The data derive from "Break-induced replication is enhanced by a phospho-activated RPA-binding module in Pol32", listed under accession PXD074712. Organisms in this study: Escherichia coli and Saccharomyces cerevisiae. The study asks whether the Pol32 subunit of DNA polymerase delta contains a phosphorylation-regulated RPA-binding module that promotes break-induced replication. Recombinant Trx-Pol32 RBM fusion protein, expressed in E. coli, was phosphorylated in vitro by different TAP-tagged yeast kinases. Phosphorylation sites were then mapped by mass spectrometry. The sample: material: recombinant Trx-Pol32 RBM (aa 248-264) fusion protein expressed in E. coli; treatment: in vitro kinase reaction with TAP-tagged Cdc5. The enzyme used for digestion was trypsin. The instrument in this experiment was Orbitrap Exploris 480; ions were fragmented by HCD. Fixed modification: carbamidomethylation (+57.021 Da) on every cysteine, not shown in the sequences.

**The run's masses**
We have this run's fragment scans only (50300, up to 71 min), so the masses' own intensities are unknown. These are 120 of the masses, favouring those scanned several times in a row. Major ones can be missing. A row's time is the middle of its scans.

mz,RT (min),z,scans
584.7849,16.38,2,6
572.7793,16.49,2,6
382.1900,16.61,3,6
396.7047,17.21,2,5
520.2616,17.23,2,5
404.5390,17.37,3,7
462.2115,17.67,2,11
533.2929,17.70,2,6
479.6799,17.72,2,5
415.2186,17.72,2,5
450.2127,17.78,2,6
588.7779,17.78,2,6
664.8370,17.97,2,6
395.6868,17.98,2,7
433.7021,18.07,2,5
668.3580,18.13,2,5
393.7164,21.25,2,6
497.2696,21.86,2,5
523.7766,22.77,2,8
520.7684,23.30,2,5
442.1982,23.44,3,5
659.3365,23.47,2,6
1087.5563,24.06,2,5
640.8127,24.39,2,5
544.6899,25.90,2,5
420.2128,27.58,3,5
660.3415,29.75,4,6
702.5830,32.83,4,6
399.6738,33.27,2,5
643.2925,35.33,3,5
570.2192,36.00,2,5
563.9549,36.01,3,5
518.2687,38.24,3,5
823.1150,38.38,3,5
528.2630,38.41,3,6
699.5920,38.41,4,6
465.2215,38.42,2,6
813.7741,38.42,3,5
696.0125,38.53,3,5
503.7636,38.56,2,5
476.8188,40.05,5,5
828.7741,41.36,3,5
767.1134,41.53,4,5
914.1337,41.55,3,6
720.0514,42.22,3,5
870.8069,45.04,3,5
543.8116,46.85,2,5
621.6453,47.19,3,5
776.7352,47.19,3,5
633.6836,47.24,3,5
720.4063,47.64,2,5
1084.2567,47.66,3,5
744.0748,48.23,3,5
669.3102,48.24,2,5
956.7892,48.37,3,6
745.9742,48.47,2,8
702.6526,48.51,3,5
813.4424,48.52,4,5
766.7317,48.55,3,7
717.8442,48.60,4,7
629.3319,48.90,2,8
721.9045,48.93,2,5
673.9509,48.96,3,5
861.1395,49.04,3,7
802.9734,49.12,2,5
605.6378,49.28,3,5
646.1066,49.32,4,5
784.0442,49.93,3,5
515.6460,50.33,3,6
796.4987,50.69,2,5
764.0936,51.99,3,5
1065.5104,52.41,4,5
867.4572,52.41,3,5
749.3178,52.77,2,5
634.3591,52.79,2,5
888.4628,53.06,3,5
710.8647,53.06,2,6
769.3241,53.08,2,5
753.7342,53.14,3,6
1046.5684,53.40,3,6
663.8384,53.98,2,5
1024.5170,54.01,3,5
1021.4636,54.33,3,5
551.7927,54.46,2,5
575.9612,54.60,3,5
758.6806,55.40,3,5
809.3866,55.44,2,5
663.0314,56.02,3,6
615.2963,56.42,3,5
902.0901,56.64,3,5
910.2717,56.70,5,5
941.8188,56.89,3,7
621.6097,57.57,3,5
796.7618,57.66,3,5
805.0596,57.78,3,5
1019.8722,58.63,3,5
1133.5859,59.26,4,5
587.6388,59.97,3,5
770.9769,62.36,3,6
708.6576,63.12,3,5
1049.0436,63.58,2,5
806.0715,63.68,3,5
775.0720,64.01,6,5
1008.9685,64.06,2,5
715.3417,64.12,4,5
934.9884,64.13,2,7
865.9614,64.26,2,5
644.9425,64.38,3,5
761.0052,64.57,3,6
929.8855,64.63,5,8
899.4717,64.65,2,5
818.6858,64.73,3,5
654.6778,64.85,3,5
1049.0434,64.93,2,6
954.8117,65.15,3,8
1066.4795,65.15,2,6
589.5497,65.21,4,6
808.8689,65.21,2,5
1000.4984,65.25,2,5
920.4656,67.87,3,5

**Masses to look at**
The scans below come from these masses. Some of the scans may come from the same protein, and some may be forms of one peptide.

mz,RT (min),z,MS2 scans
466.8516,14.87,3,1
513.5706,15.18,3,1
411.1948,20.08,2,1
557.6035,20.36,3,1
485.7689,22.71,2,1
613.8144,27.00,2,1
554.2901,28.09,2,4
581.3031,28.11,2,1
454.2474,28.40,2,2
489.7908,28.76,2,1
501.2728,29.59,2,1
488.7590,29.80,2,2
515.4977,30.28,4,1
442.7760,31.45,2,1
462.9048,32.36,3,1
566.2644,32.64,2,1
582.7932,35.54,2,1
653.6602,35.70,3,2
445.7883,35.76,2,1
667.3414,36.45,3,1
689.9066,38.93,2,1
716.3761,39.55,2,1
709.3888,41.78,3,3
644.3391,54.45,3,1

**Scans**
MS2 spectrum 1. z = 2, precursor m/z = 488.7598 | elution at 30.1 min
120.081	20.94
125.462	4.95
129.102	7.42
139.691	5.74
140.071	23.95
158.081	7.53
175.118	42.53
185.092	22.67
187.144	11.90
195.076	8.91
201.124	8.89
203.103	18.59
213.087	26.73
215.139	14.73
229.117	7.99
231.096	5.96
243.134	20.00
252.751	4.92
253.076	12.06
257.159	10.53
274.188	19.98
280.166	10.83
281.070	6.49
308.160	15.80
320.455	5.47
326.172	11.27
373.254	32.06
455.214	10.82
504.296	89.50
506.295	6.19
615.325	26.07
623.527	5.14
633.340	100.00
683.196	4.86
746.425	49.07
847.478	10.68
Peaks accounted for:
175.118	y1+
274.188	y2+
373.254	y3+
504.296	y4+
633.340	y5+
746.425	y6+
847.478	y7+
231.096	b2+
257.159	y2-NH3+
615.325	y5-H2O+
213.087	b2-H2O+
326.172	b3-H2O+
455.214	b4-H2O+
203.103	a2+
187.144	int(TL-CO)
215.139	int(TL)
243.134	int(LE)
Putative peptide: ETLEMVVR
Match probability: 99%
Protein: D-amino acid dehydrogenase (dadA, P0A6J7)

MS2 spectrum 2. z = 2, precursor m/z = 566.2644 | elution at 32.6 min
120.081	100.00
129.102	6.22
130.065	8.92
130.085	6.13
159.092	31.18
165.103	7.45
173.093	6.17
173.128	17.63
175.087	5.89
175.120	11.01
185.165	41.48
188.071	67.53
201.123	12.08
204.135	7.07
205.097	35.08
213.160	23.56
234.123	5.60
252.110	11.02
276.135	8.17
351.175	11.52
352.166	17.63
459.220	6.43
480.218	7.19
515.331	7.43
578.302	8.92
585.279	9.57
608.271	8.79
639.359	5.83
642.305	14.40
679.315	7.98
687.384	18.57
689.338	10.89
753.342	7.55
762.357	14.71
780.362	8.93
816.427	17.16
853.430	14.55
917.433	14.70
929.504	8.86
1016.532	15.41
Peaks accounted for:
205.097	y1+
352.166	y2+
252.110	b3+
351.175	b4+
480.218	b5+
608.271	b6+
679.315	b7+
780.362	b8+
762.357	b8-H2O+
120.081	immonium F
159.092	immonium W
Putative peptide: GGHVEQATFW
Match probability: 99%
Protein: D-amino acid dehydrogenase (dadA, P0A6J7)

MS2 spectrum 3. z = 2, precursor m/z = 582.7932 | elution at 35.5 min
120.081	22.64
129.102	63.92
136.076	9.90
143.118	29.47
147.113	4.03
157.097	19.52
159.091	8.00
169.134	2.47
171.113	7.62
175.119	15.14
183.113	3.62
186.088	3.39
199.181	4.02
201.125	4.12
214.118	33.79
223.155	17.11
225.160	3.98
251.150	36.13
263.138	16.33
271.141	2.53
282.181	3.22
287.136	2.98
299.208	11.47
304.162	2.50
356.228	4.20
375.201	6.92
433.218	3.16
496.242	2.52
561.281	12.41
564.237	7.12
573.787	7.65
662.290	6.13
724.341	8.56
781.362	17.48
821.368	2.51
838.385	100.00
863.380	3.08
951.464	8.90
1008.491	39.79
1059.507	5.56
Peaks accounted for:
175.119	y1+
304.162	y2+
375.201	y3+
561.281	y4+
724.341	y5+
781.362	y6+
838.385	y7+
951.464	y8+
1008.491	y9+
157.097	b2+
214.118	b3+
287.136	y2-NH3+
129.102	a2+
573.787	prec-H2O++
143.118	int(GL-CO)
171.113	int(GL)
136.076	immonium Y
159.091	immonium W
Putative peptide: GVGLGGYWAER
Match probability: 99%
Protein: UPF0227 protein YcfP (ycfP, P0A8E3)

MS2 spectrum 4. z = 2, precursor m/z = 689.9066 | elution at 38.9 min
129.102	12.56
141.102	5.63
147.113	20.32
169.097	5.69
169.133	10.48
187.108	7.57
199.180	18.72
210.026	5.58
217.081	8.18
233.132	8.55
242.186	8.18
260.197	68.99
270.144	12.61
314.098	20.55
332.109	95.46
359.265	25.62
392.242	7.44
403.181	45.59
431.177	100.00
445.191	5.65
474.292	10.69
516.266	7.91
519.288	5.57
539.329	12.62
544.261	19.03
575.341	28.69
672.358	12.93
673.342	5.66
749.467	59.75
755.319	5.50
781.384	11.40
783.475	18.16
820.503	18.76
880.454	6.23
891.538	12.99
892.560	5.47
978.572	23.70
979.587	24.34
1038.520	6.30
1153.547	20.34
Peaks accounted for:
539.329	y5+
749.467	y7+
820.503	y8+
891.538	y9+
978.572	y10+
187.108	b2+
169.097	b2-H2O+
270.144	b3-H2O+
Putative peptide: VSTLSAAPLPPGLR
Match probability: 90%
Protein: 4'-phosphopantetheinyl transferase AcpT (acpT, Q8X5U4)

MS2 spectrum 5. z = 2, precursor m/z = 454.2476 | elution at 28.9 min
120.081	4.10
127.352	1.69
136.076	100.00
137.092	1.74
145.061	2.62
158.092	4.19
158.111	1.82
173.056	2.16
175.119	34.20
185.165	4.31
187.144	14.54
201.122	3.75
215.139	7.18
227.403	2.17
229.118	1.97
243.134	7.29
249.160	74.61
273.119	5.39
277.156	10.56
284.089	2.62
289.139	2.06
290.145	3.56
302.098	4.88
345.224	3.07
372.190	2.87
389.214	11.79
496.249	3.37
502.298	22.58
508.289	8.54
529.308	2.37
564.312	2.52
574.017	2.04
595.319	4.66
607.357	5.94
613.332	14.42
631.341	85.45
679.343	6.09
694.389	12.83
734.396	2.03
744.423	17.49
Peaks accounted for:
175.119	y1+
290.145	y2+
389.214	y3+
502.298	y4+
631.341	y5+
744.423	y6+
277.156	b2+
158.092	y1-NH3+
273.119	y2-NH3+
372.190	y3-NH3+
613.332	y5-H2O+
249.160	a2+
215.139	int(IE-CO)
243.134	int(IE)
136.076	immonium Y
Putative peptide: YIELVDR
Match probability: 99%
Protein: Large ribosomal subunit protein bL17 (rplQ, P0AG46)

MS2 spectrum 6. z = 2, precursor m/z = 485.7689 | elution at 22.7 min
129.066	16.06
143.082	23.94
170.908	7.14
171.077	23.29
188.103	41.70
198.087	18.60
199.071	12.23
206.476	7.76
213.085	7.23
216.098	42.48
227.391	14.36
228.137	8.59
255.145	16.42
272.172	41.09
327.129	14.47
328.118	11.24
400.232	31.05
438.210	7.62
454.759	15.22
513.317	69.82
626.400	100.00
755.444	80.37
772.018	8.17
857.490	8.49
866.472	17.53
Peaks accounted for:
272.172	y2+
400.232	y3+
513.317	y4+
626.400	y5+
755.444	y6+
216.098	b2+
255.145	y2-NH3+
198.087	b2-H2O+
199.071	b2-NH3+
327.129	b3-H2O+
328.118	b3-NH3+
188.103	a2+
Putative peptide: NTELLQPR
Match probability: 99%
Protein: D-amino acid dehydrogenase (dadA, P0A6J7)

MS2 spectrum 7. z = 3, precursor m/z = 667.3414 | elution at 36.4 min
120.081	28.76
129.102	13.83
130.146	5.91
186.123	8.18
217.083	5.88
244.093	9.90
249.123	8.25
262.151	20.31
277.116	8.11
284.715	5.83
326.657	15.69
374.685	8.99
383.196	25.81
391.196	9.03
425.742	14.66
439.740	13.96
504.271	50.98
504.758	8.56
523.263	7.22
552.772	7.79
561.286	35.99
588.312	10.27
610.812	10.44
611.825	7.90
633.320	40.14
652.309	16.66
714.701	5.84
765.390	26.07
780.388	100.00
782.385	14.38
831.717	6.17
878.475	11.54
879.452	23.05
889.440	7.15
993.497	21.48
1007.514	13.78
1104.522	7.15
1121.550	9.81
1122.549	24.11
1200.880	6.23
Peaks accounted for:
262.151	y2+
391.196	y3+
504.271	y4+
633.320	y5+
780.388	y6+
879.452	y7+
993.497	y8+
1122.549	y9+
523.263	b4+
652.309	b5+
326.657	b5++
765.390	b6+
383.196	b6++
878.475	b7+
439.740	b7++
1007.514	b8+
1121.550	b9+
561.286	b9++
610.812	b10++
374.685	b6-NH3++
1104.522	b9-NH3+
552.772	b9-NH3++
217.083	int(ES)
244.093	int(EN)
249.123	int(FE-CO)
277.116	int(FE)
120.081	immonium F
Putative peptide: KQEHELIENVFELESR
Match probability: 99%
Protein: Polyamine export protein (paeA, P0AE47)

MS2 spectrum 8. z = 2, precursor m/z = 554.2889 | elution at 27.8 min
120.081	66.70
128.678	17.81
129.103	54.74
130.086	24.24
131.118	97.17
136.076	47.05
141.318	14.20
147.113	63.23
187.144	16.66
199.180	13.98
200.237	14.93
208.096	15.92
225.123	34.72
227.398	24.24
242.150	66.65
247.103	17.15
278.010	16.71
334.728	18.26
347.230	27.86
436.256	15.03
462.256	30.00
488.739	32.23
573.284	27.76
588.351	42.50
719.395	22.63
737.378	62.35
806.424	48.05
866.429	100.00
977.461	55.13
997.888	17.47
Peaks accounted for:
147.113	y1+
347.230	y3+
462.256	y4+
737.378	y6+
866.429	y7+
242.150	b2+
129.103	y1-H2O+
130.086	y1-NH3+
573.284	y5-NH3+
977.461	y8-NH3+
488.739	y8-H2O++
225.123	b2-NH3+
120.081	immonium F
Putative peptide: LQEFQDSLK
Match probability: 99%
Protein: Sec-independent protein translocase protein TatB (tatB, P69426)

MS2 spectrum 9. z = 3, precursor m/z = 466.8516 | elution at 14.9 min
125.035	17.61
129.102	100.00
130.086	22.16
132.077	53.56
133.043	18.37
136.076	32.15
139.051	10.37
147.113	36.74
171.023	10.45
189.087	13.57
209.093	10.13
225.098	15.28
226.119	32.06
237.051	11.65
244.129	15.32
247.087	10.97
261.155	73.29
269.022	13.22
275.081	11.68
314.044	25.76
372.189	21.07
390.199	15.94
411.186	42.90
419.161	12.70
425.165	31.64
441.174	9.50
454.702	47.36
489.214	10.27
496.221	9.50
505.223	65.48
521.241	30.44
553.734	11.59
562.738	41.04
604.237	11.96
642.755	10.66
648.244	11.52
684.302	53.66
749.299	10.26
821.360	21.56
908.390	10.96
Peaks accounted for:
147.113	y1+
261.155	y2+
390.199	y3+
521.241	y4+
684.302	y5+
821.360	y6+
411.186	y6++
908.390	y7+
454.702	y7++
505.223	y8++
562.738	y9++
642.755	y10++
275.081	b2+
129.102	y1-H2O+
130.086	y1-NH3+
244.129	y2-NH3+
372.189	y3-H2O+
496.221	y8-H2O++
553.734	y9-H2O++
247.087	a2+
189.087	int(TS)
225.098	int(SH)
441.174	int(DTSH)
133.043	immonium C(cam)
136.076	immonium Y
Putative peptide: NCDTSHYMENK
Match probability: 99%
Protein: D-amino acid dehydrogenase (dadA, P0A6J7)

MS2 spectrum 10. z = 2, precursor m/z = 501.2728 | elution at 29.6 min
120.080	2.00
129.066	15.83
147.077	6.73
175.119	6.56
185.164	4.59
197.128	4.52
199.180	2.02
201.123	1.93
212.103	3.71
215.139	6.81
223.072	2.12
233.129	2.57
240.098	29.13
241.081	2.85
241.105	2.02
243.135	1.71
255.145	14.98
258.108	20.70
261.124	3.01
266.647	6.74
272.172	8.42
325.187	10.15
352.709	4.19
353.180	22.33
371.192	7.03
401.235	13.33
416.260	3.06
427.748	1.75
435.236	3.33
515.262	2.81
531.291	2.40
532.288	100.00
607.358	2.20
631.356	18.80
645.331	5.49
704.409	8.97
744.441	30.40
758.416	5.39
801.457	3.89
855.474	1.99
Peaks accounted for:
175.119	y1+
272.172	y2+
435.236	y3+
532.288	y4+
266.647	y4++
631.356	y5+
744.441	y6+
258.108	b2+
371.192	b3+
255.145	y2-NH3+
515.262	y4-NH3+
855.474	y7-NH3+
240.098	b2-H2O+
241.081	b2-NH3+
353.180	b3-H2O+
197.128	int(VP)
233.129	int(PY-CO)
261.124	int(PY)
Putative peptide: EQLVPYPR
Match probability: 99%
Protein: Melibiose permease (melB, P02921)

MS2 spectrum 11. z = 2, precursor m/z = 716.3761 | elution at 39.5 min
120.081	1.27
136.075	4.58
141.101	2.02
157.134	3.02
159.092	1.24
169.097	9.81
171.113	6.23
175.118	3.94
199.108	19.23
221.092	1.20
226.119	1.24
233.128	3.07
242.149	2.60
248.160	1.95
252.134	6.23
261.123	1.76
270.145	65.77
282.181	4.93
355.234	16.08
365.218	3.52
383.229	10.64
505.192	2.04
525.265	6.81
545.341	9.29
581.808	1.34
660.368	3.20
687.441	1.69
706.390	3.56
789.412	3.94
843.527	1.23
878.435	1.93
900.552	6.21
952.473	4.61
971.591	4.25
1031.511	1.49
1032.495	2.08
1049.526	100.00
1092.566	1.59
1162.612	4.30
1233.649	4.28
Peaks accounted for:
175.118	y1+
545.341	y5+
660.368	y6+
789.412	y7+
952.473	y8+
1049.526	y9+
525.265	y9++
1162.612	y10+
581.808	y10++
1233.649	y11+
199.108	b2+
270.145	b3+
383.229	b4+
1031.511	y9-H2O+
1032.495	y9-NH3+
252.134	b3-H2O+
365.218	b4-H2O+
171.113	a2+
242.149	a3+
355.234	a4+
141.101	int(PA-CO)
169.097	int(PA)
233.128	int(PY-CO)
261.123	int(PY)
282.181	int(PAI)
505.192	int(PYED)
136.075	immonium Y
Putative peptide: TPAIPYEDLSVAR
Match probability: 99%
Protein: D-amino acid dehydrogenase (dadA, P0A6J7)

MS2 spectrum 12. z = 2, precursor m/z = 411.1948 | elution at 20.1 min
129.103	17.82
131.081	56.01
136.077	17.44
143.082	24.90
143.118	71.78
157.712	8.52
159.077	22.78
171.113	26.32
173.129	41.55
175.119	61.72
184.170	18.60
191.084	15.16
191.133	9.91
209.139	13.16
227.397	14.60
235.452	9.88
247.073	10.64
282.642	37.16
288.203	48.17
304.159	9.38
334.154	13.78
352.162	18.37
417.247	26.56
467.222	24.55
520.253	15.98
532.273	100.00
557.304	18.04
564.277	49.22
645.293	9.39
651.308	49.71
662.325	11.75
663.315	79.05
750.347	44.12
Peaks accounted for:
175.119	y1+
288.203	y2+
417.247	y3+
532.273	y4+
663.315	y5+
750.347	y6+
159.077	b2+
131.081	a2+
247.073	int(MD)
Putative peptide: ASMDELR
Match probability: 99%
Protein: Sec-independent protein translocase protein TatB (tatB, P69426)

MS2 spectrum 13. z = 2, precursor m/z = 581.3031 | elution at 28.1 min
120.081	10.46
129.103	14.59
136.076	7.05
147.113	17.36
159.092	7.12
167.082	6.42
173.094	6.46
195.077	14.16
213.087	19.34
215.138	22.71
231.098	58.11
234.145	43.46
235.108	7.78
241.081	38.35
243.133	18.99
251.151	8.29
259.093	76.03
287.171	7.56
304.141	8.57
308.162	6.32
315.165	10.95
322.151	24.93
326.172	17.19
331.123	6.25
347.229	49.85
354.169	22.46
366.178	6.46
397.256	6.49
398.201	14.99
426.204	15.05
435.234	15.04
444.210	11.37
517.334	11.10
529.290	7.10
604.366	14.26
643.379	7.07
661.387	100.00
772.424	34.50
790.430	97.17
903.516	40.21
Peaks accounted for:
147.113	y1+
234.145	y2+
347.229	y3+
517.334	y5+
604.366	y6+
661.387	y7+
790.430	y8+
903.516	y9+
259.093	b2+
129.103	y1-H2O+
643.379	y7-H2O+
772.424	y8-H2O+
241.081	b2-H2O+
354.169	b3-H2O+
231.098	a2+
215.138	int(EI-CO)
243.133	int(EI)
315.165	int(GSGI)
331.123	int(EGSG)
Putative peptide: EEIEGSGILSK
Match probability: 99%
Protein: DNA-directed RNA polymerase subunit beta (rpoB, P0A8V4)

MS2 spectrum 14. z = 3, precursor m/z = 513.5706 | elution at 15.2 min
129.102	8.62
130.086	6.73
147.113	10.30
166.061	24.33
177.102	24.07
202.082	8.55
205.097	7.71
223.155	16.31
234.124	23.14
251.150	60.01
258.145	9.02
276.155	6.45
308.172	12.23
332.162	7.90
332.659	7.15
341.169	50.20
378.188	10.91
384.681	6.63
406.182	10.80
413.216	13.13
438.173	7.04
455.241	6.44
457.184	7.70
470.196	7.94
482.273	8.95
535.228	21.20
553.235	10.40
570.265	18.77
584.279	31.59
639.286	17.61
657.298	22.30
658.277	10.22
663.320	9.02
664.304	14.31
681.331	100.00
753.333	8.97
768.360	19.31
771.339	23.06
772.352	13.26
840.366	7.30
Peaks accounted for:
147.113	y1+
276.155	y2+
413.216	y3+
584.279	y5+
681.331	y6+
341.169	y6++
768.360	y7+
384.681	y7++
251.150	b2+
308.172	b3+
455.241	b4+
570.265	b5+
657.298	b6+
771.339	b7+
129.102	y1-H2O+
130.086	y1-NH3+
258.145	y2-H2O+
663.320	y6-H2O+
664.304	y6-NH3+
332.162	y6-H2O++
332.659	y6-NH3++
639.286	b6-H2O+
753.333	b7-H2O+
840.366	b8-H2O+
223.155	a2+
177.102	int(GF-CO)
202.082	int(SN)
205.097	int(GF)
406.182	int(PGNH)
438.173	int(GNHE)
457.184	int(HGFD)
535.228	int(PGNHE)
Putative peptide: LHGFDSNSPGNHEK
Match probability: 99%
Protein: UPF0227 protein YcfP (ycfP, P0A8E3)

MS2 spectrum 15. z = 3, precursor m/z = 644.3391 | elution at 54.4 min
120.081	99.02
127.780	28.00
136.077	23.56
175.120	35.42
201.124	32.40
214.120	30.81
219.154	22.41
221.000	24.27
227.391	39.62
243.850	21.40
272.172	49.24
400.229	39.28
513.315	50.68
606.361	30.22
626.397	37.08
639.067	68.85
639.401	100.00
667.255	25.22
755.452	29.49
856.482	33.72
Against scan 6, the neutral mass is about 960.47 Da heavier. Recurring here: that scan's y2+, y3+, y4+, y5+ and y6+.
Peaks accounted for:
175.120	y1+
272.172	y2+
400.229	y3+
513.315	y4+
626.397	y5+
755.452	y6+
856.482	y7+
214.120	b3+
120.081	immonium F
Putative peptide: VGGMAEIVGFNTELLQPR
Match probability: 90%
Protein: D-amino acid dehydrogenase (dadA, P0A6J7)

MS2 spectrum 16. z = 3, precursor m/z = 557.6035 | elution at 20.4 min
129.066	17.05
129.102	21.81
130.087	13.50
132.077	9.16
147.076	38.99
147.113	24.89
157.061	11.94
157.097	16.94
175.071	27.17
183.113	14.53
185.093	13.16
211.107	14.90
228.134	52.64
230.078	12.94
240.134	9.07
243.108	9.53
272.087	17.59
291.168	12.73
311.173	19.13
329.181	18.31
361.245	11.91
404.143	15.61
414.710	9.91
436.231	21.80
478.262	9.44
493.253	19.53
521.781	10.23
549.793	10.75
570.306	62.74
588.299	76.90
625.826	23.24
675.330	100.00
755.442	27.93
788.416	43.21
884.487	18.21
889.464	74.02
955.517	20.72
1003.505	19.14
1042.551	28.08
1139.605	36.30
Peaks accounted for:
147.113	y1+
361.245	y3+
755.442	y7+
884.487	y8+
955.517	y9+
478.262	y9++
1042.551	y10+
521.781	y10++
1139.605	y11+
570.306	y11++
175.071	b2+
404.143	b4+
129.102	y1-H2O+
130.087	y1-NH3+
625.826	y12-NH3++
157.061	b2-H2O+
272.087	b3-H2O+
147.076	a2+
Putative peptide: SSDNQPSAEGSHLTLK
Match probability: 99%
Protein: Melibiose permease (melB, P02921)

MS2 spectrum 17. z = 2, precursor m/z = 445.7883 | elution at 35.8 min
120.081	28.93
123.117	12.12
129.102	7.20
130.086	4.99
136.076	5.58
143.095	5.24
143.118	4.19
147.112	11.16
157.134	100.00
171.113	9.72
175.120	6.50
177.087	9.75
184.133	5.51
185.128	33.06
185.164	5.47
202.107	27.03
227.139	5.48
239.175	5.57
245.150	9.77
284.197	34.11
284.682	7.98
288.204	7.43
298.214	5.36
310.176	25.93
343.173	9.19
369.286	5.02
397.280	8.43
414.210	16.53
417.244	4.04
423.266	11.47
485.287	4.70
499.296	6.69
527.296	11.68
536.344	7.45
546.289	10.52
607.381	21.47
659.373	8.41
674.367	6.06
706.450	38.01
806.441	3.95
Peaks accounted for:
147.112	y1+
310.176	y2+
536.344	y4+
607.381	y5+
706.450	y6+
185.128	b2+
284.197	b3+
129.102	y1-H2O+
130.086	y1-NH3+
157.134	a2+
143.118	int(VA-CO)
171.113	int(VA)
298.214	int(ALI)
397.280	int(IVAL)
136.076	immonium Y
Putative peptide: AIVALIYK
Match probability: 99%
Protein: Melibiose permease (melB, P02921)

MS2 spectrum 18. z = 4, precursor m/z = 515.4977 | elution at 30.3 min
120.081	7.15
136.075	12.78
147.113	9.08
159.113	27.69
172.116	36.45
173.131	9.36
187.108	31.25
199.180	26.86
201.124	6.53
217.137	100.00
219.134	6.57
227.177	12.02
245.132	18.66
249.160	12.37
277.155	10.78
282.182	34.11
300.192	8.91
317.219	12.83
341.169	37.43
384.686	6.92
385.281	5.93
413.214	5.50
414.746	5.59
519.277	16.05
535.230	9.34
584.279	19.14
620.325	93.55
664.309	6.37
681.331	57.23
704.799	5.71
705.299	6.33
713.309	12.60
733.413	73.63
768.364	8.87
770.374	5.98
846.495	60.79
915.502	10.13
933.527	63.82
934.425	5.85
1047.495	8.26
Relative to scan 14, this peptide measures about 520.27 Da heavier. Shared peaks include scan 14's y1+, y3+, y5+, y6+, y6++, y7+ and y7++.
Peaks accounted for:
147.113	y1+
413.214	y3+
584.279	y5+
681.331	y6+
341.169	y6++
768.364	y7+
384.686	y7++
713.309	y13++
245.132	b2+
664.309	y6-NH3+
704.799	y13-NH3++
217.137	a2+
535.230	int(PGNHE)
120.081	immonium F
136.075	immonium Y
705.299	y13-NH3++ M+1
Putative peptide: MIIYLHGFDSNSPGNHEK
Match probability: 90%
Protein: UPF0227 protein YcfP (ycfP, P0A8E3)

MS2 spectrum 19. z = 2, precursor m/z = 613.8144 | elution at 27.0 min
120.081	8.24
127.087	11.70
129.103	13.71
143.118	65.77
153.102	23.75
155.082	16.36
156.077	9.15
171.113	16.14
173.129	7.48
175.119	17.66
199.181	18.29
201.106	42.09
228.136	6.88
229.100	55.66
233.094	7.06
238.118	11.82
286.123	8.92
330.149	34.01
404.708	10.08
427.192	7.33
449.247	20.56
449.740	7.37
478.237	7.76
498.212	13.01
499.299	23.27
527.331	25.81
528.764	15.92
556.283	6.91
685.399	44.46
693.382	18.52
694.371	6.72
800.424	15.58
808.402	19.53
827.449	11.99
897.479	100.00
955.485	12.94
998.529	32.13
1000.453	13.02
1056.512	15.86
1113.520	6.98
Peaks accounted for:
175.119	y1+
527.331	y5+
685.399	y7+
800.424	y8+
897.479	y9+
449.247	y9++
998.529	y10+
229.100	b2+
330.149	b3+
556.283	y11-H2O++
201.106	a2+
233.094	int(MT)
Putative peptide: PMTPDGTPVVGR
Match probability: 99%
Protein: D-amino acid dehydrogenase (dadA, P0A6J7)

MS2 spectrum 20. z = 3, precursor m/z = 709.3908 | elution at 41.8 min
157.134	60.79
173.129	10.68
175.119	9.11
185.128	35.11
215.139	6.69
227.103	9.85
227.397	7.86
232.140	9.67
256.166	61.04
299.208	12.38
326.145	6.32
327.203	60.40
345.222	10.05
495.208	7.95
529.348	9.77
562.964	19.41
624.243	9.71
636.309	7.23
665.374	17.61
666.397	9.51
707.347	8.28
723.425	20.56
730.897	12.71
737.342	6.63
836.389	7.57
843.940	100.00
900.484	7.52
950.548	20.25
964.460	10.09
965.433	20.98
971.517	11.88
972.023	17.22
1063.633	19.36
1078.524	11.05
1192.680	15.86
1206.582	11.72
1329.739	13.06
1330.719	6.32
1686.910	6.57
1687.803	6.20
Peaks accounted for:
175.119	y1+
232.140	y2+
345.222	y3+
529.348	y5+
723.425	y7+
950.548	y9+
1063.633	y10+
1192.680	y11+
1329.739	y12+
665.374	y12++
730.897	y13++
843.940	y15++
900.484	y16++
971.517	y18++
185.128	b2+
256.166	b3+
327.203	b4+
157.134	a2+
299.208	a4+
227.103	int(PE)
624.243	int(PEMHE)
972.023	y18++ M+1
Putative peptide: AIAAIPEMHELNIGHAIIGR
Match probability: 99%
Protein: Pyridoxine 5'-phosphate synthase (pdxJ, P0A795)

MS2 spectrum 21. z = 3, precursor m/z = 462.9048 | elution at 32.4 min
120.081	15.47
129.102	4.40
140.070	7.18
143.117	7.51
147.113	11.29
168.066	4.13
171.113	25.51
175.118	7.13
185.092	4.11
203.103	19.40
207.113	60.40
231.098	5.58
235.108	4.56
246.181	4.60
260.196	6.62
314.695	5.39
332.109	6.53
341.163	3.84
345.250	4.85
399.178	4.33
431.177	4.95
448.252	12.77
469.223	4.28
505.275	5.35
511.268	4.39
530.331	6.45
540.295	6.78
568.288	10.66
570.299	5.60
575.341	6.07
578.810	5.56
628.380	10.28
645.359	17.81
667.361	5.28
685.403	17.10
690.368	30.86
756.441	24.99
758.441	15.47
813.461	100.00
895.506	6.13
Peaks accounted for:
175.118	y1+
530.331	y4+
645.359	y5+
758.441	y6+
895.506	y7+
448.252	y7++
505.275	y8++
578.810	y9++
231.098	b2+
570.299	y9-NH3++
203.103	a2+
399.178	int(FNH)
120.081	immonium F
Putative peptide: TEFNHIDEIIR
Match probability: 99%
Protein: DNA mismatch repair protein MutL (mutL, P23367)

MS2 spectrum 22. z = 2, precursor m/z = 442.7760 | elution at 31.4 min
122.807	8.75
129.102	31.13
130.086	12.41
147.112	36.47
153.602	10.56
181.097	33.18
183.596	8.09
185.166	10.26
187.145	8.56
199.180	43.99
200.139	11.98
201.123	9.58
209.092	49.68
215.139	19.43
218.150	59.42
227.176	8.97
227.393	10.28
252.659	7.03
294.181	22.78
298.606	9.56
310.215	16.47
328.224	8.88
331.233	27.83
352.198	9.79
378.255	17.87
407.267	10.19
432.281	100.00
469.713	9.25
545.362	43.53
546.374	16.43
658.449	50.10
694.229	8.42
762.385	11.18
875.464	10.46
Peaks accounted for:
147.112	y1+
218.150	y2+
331.233	y3+
432.281	y4+
545.362	y5+
658.449	y6+
378.255	y7++
129.102	y1-H2O+
130.086	y1-NH3+
200.139	y2-H2O+
201.123	y2-NH3+
209.092	b2-H2O+
187.145	int(IT-CO)
199.180	int(LI-CO)
215.139	int(IT)
227.176	int(LI)
310.215	int(LIT-H2O)
328.224	int(LIT)
Putative peptide: EPLITLAK
Match probability: 99%
Protein: Large ribosomal subunit protein bL17 (rplQ, P0AG46)

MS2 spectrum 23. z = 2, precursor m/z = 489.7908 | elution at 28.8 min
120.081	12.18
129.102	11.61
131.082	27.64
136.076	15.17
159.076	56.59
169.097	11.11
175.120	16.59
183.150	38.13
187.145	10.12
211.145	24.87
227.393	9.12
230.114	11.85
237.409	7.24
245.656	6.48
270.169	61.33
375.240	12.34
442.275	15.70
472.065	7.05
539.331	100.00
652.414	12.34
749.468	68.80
Peaks accounted for:
175.120	y1+
442.275	y4+
539.331	y5+
270.169	y5++
652.414	y6+
749.468	y7+
375.240	y7++
159.076	b2+
230.114	b3+
131.082	a2+
169.097	int(AP)
183.150	int(PL-CO)
211.145	int(PL)
Putative peptide: SAAPLPPGLR
Match probability: 99%
Protein: 4'-phosphopantetheinyl transferase AcpT (acpT, Q8X5U4)

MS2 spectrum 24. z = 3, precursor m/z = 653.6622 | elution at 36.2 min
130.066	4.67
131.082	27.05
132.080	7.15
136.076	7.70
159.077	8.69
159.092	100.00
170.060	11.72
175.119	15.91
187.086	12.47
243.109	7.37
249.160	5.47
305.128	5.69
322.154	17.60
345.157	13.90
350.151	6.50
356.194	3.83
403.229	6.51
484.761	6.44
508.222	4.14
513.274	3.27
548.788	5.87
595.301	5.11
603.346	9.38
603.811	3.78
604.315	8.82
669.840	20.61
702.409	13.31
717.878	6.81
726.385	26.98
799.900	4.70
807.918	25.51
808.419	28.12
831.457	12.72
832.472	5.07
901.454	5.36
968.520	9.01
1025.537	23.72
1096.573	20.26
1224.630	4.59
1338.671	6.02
Peaks accounted for:
175.119	y1+
403.229	y3+
603.346	y5+
702.409	y6+
831.457	y7+
968.520	y8+
484.761	y8++
1025.537	y9+
513.274	y9++
1096.573	y10+
548.788	y10++
1224.630	y11+
1338.671	y12+
669.840	y12++
726.385	y13++
807.918	y14++
159.077	b2+
345.157	b3+
508.222	b4+
603.811	y11-H2O++
604.315	y11-NH3++
717.878	y13-NH3++
131.082	a2+
243.109	int(NQ)
322.154	int(WY-CO)
350.151	int(WY)
356.194	int(LNQ)
136.076	immonium Y
159.092	immonium W
808.419	y14++ M+1
Putative peptide: SAWYLNQAGHEVTVIDR
Match probability: 99%
Protein: D-amino acid dehydrogenase (dadA, P0A6J7)

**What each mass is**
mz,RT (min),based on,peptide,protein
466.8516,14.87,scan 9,NCDTSHYMENK,dadA
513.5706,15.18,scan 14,LHGFDSNSPGNHEK,ycfP
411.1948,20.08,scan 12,ASMDELR,tatB
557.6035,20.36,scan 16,SSDNQPSAEGSHLTLK,melB
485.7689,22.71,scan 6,NTELLQPR,dadA
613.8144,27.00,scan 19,PMTPDGTPVVGR,dadA
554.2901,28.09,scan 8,LQEFQDSLK,tatB
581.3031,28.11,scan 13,EEIEGSGILSK,rpoB
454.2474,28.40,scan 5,YIELVDR,rplQ
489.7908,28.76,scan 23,SAAPLPPGLR,acpT
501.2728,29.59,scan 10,EQLVPYPR,melB
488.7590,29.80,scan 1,ETLEMVVR,dadA
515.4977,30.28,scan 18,MIIYLHGFDSNSPGNHEK,ycfP
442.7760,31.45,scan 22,EPLITLAK,rplQ
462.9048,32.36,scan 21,TEFNHIDEIIR,mutL
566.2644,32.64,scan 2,GGHVEQATFW,dadA
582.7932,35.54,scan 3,GVGLGGYWAER,ycfP
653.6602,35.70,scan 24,SAWYLNQAGHEVTVIDR,dadA
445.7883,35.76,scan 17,AIVALIYK,melB
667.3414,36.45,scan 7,KQEHELIENVFELESR,paeA
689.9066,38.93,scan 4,VSTLSAAPLPPGLR,acpT
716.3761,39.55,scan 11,TPAIPYEDLSVAR,dadA
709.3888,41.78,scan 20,AIAAIPEMHELNIGHAIIGR,pdxJ
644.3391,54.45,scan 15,VGGMAEIVGFNTELLQPR,dadA

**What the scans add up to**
- Scans 1, 2, 6, 9, 11, 15, 19 and 24: 8 peptides of D-amino acid dehydrogenase (dadA, P0A6J7). These scans cover residues 15-31, 95-105, 310-327, 329-336, 342-351, 356-367 and 402-414 of its 432 residues.
- Scans 3, 14 and 18: 3 peptides of UPF0227 protein YcfP (ycfP, P0A8E3). These scans cover residues 1-18 and 66-76 of its 180 residues.
- Scans 4 and 23: 2 peptides of 4'-phosphopantetheinyl transferase AcpT (acpT, Q8X5U4). These scans cover residues 9-22 of its 195 residues.
- Scans 5 and 22: 2 peptides of Large ribosomal subunit protein bL17 (rplQ, P0AG46). These scans cover residues 49-56 and 112-118 of its 127 residues.
- Scans 8 and 12: 2 peptides of Sec-independent protein translocase protein TatB (tatB, P69426). These scans cover residues 56-64 and 80-86 of its 171 residues.
- Scans 10, 16 and 17: 3 peptides of Melibiose permease (melB, P02921). These scans cover residues 142-149 and 206-229 of its 473 residues.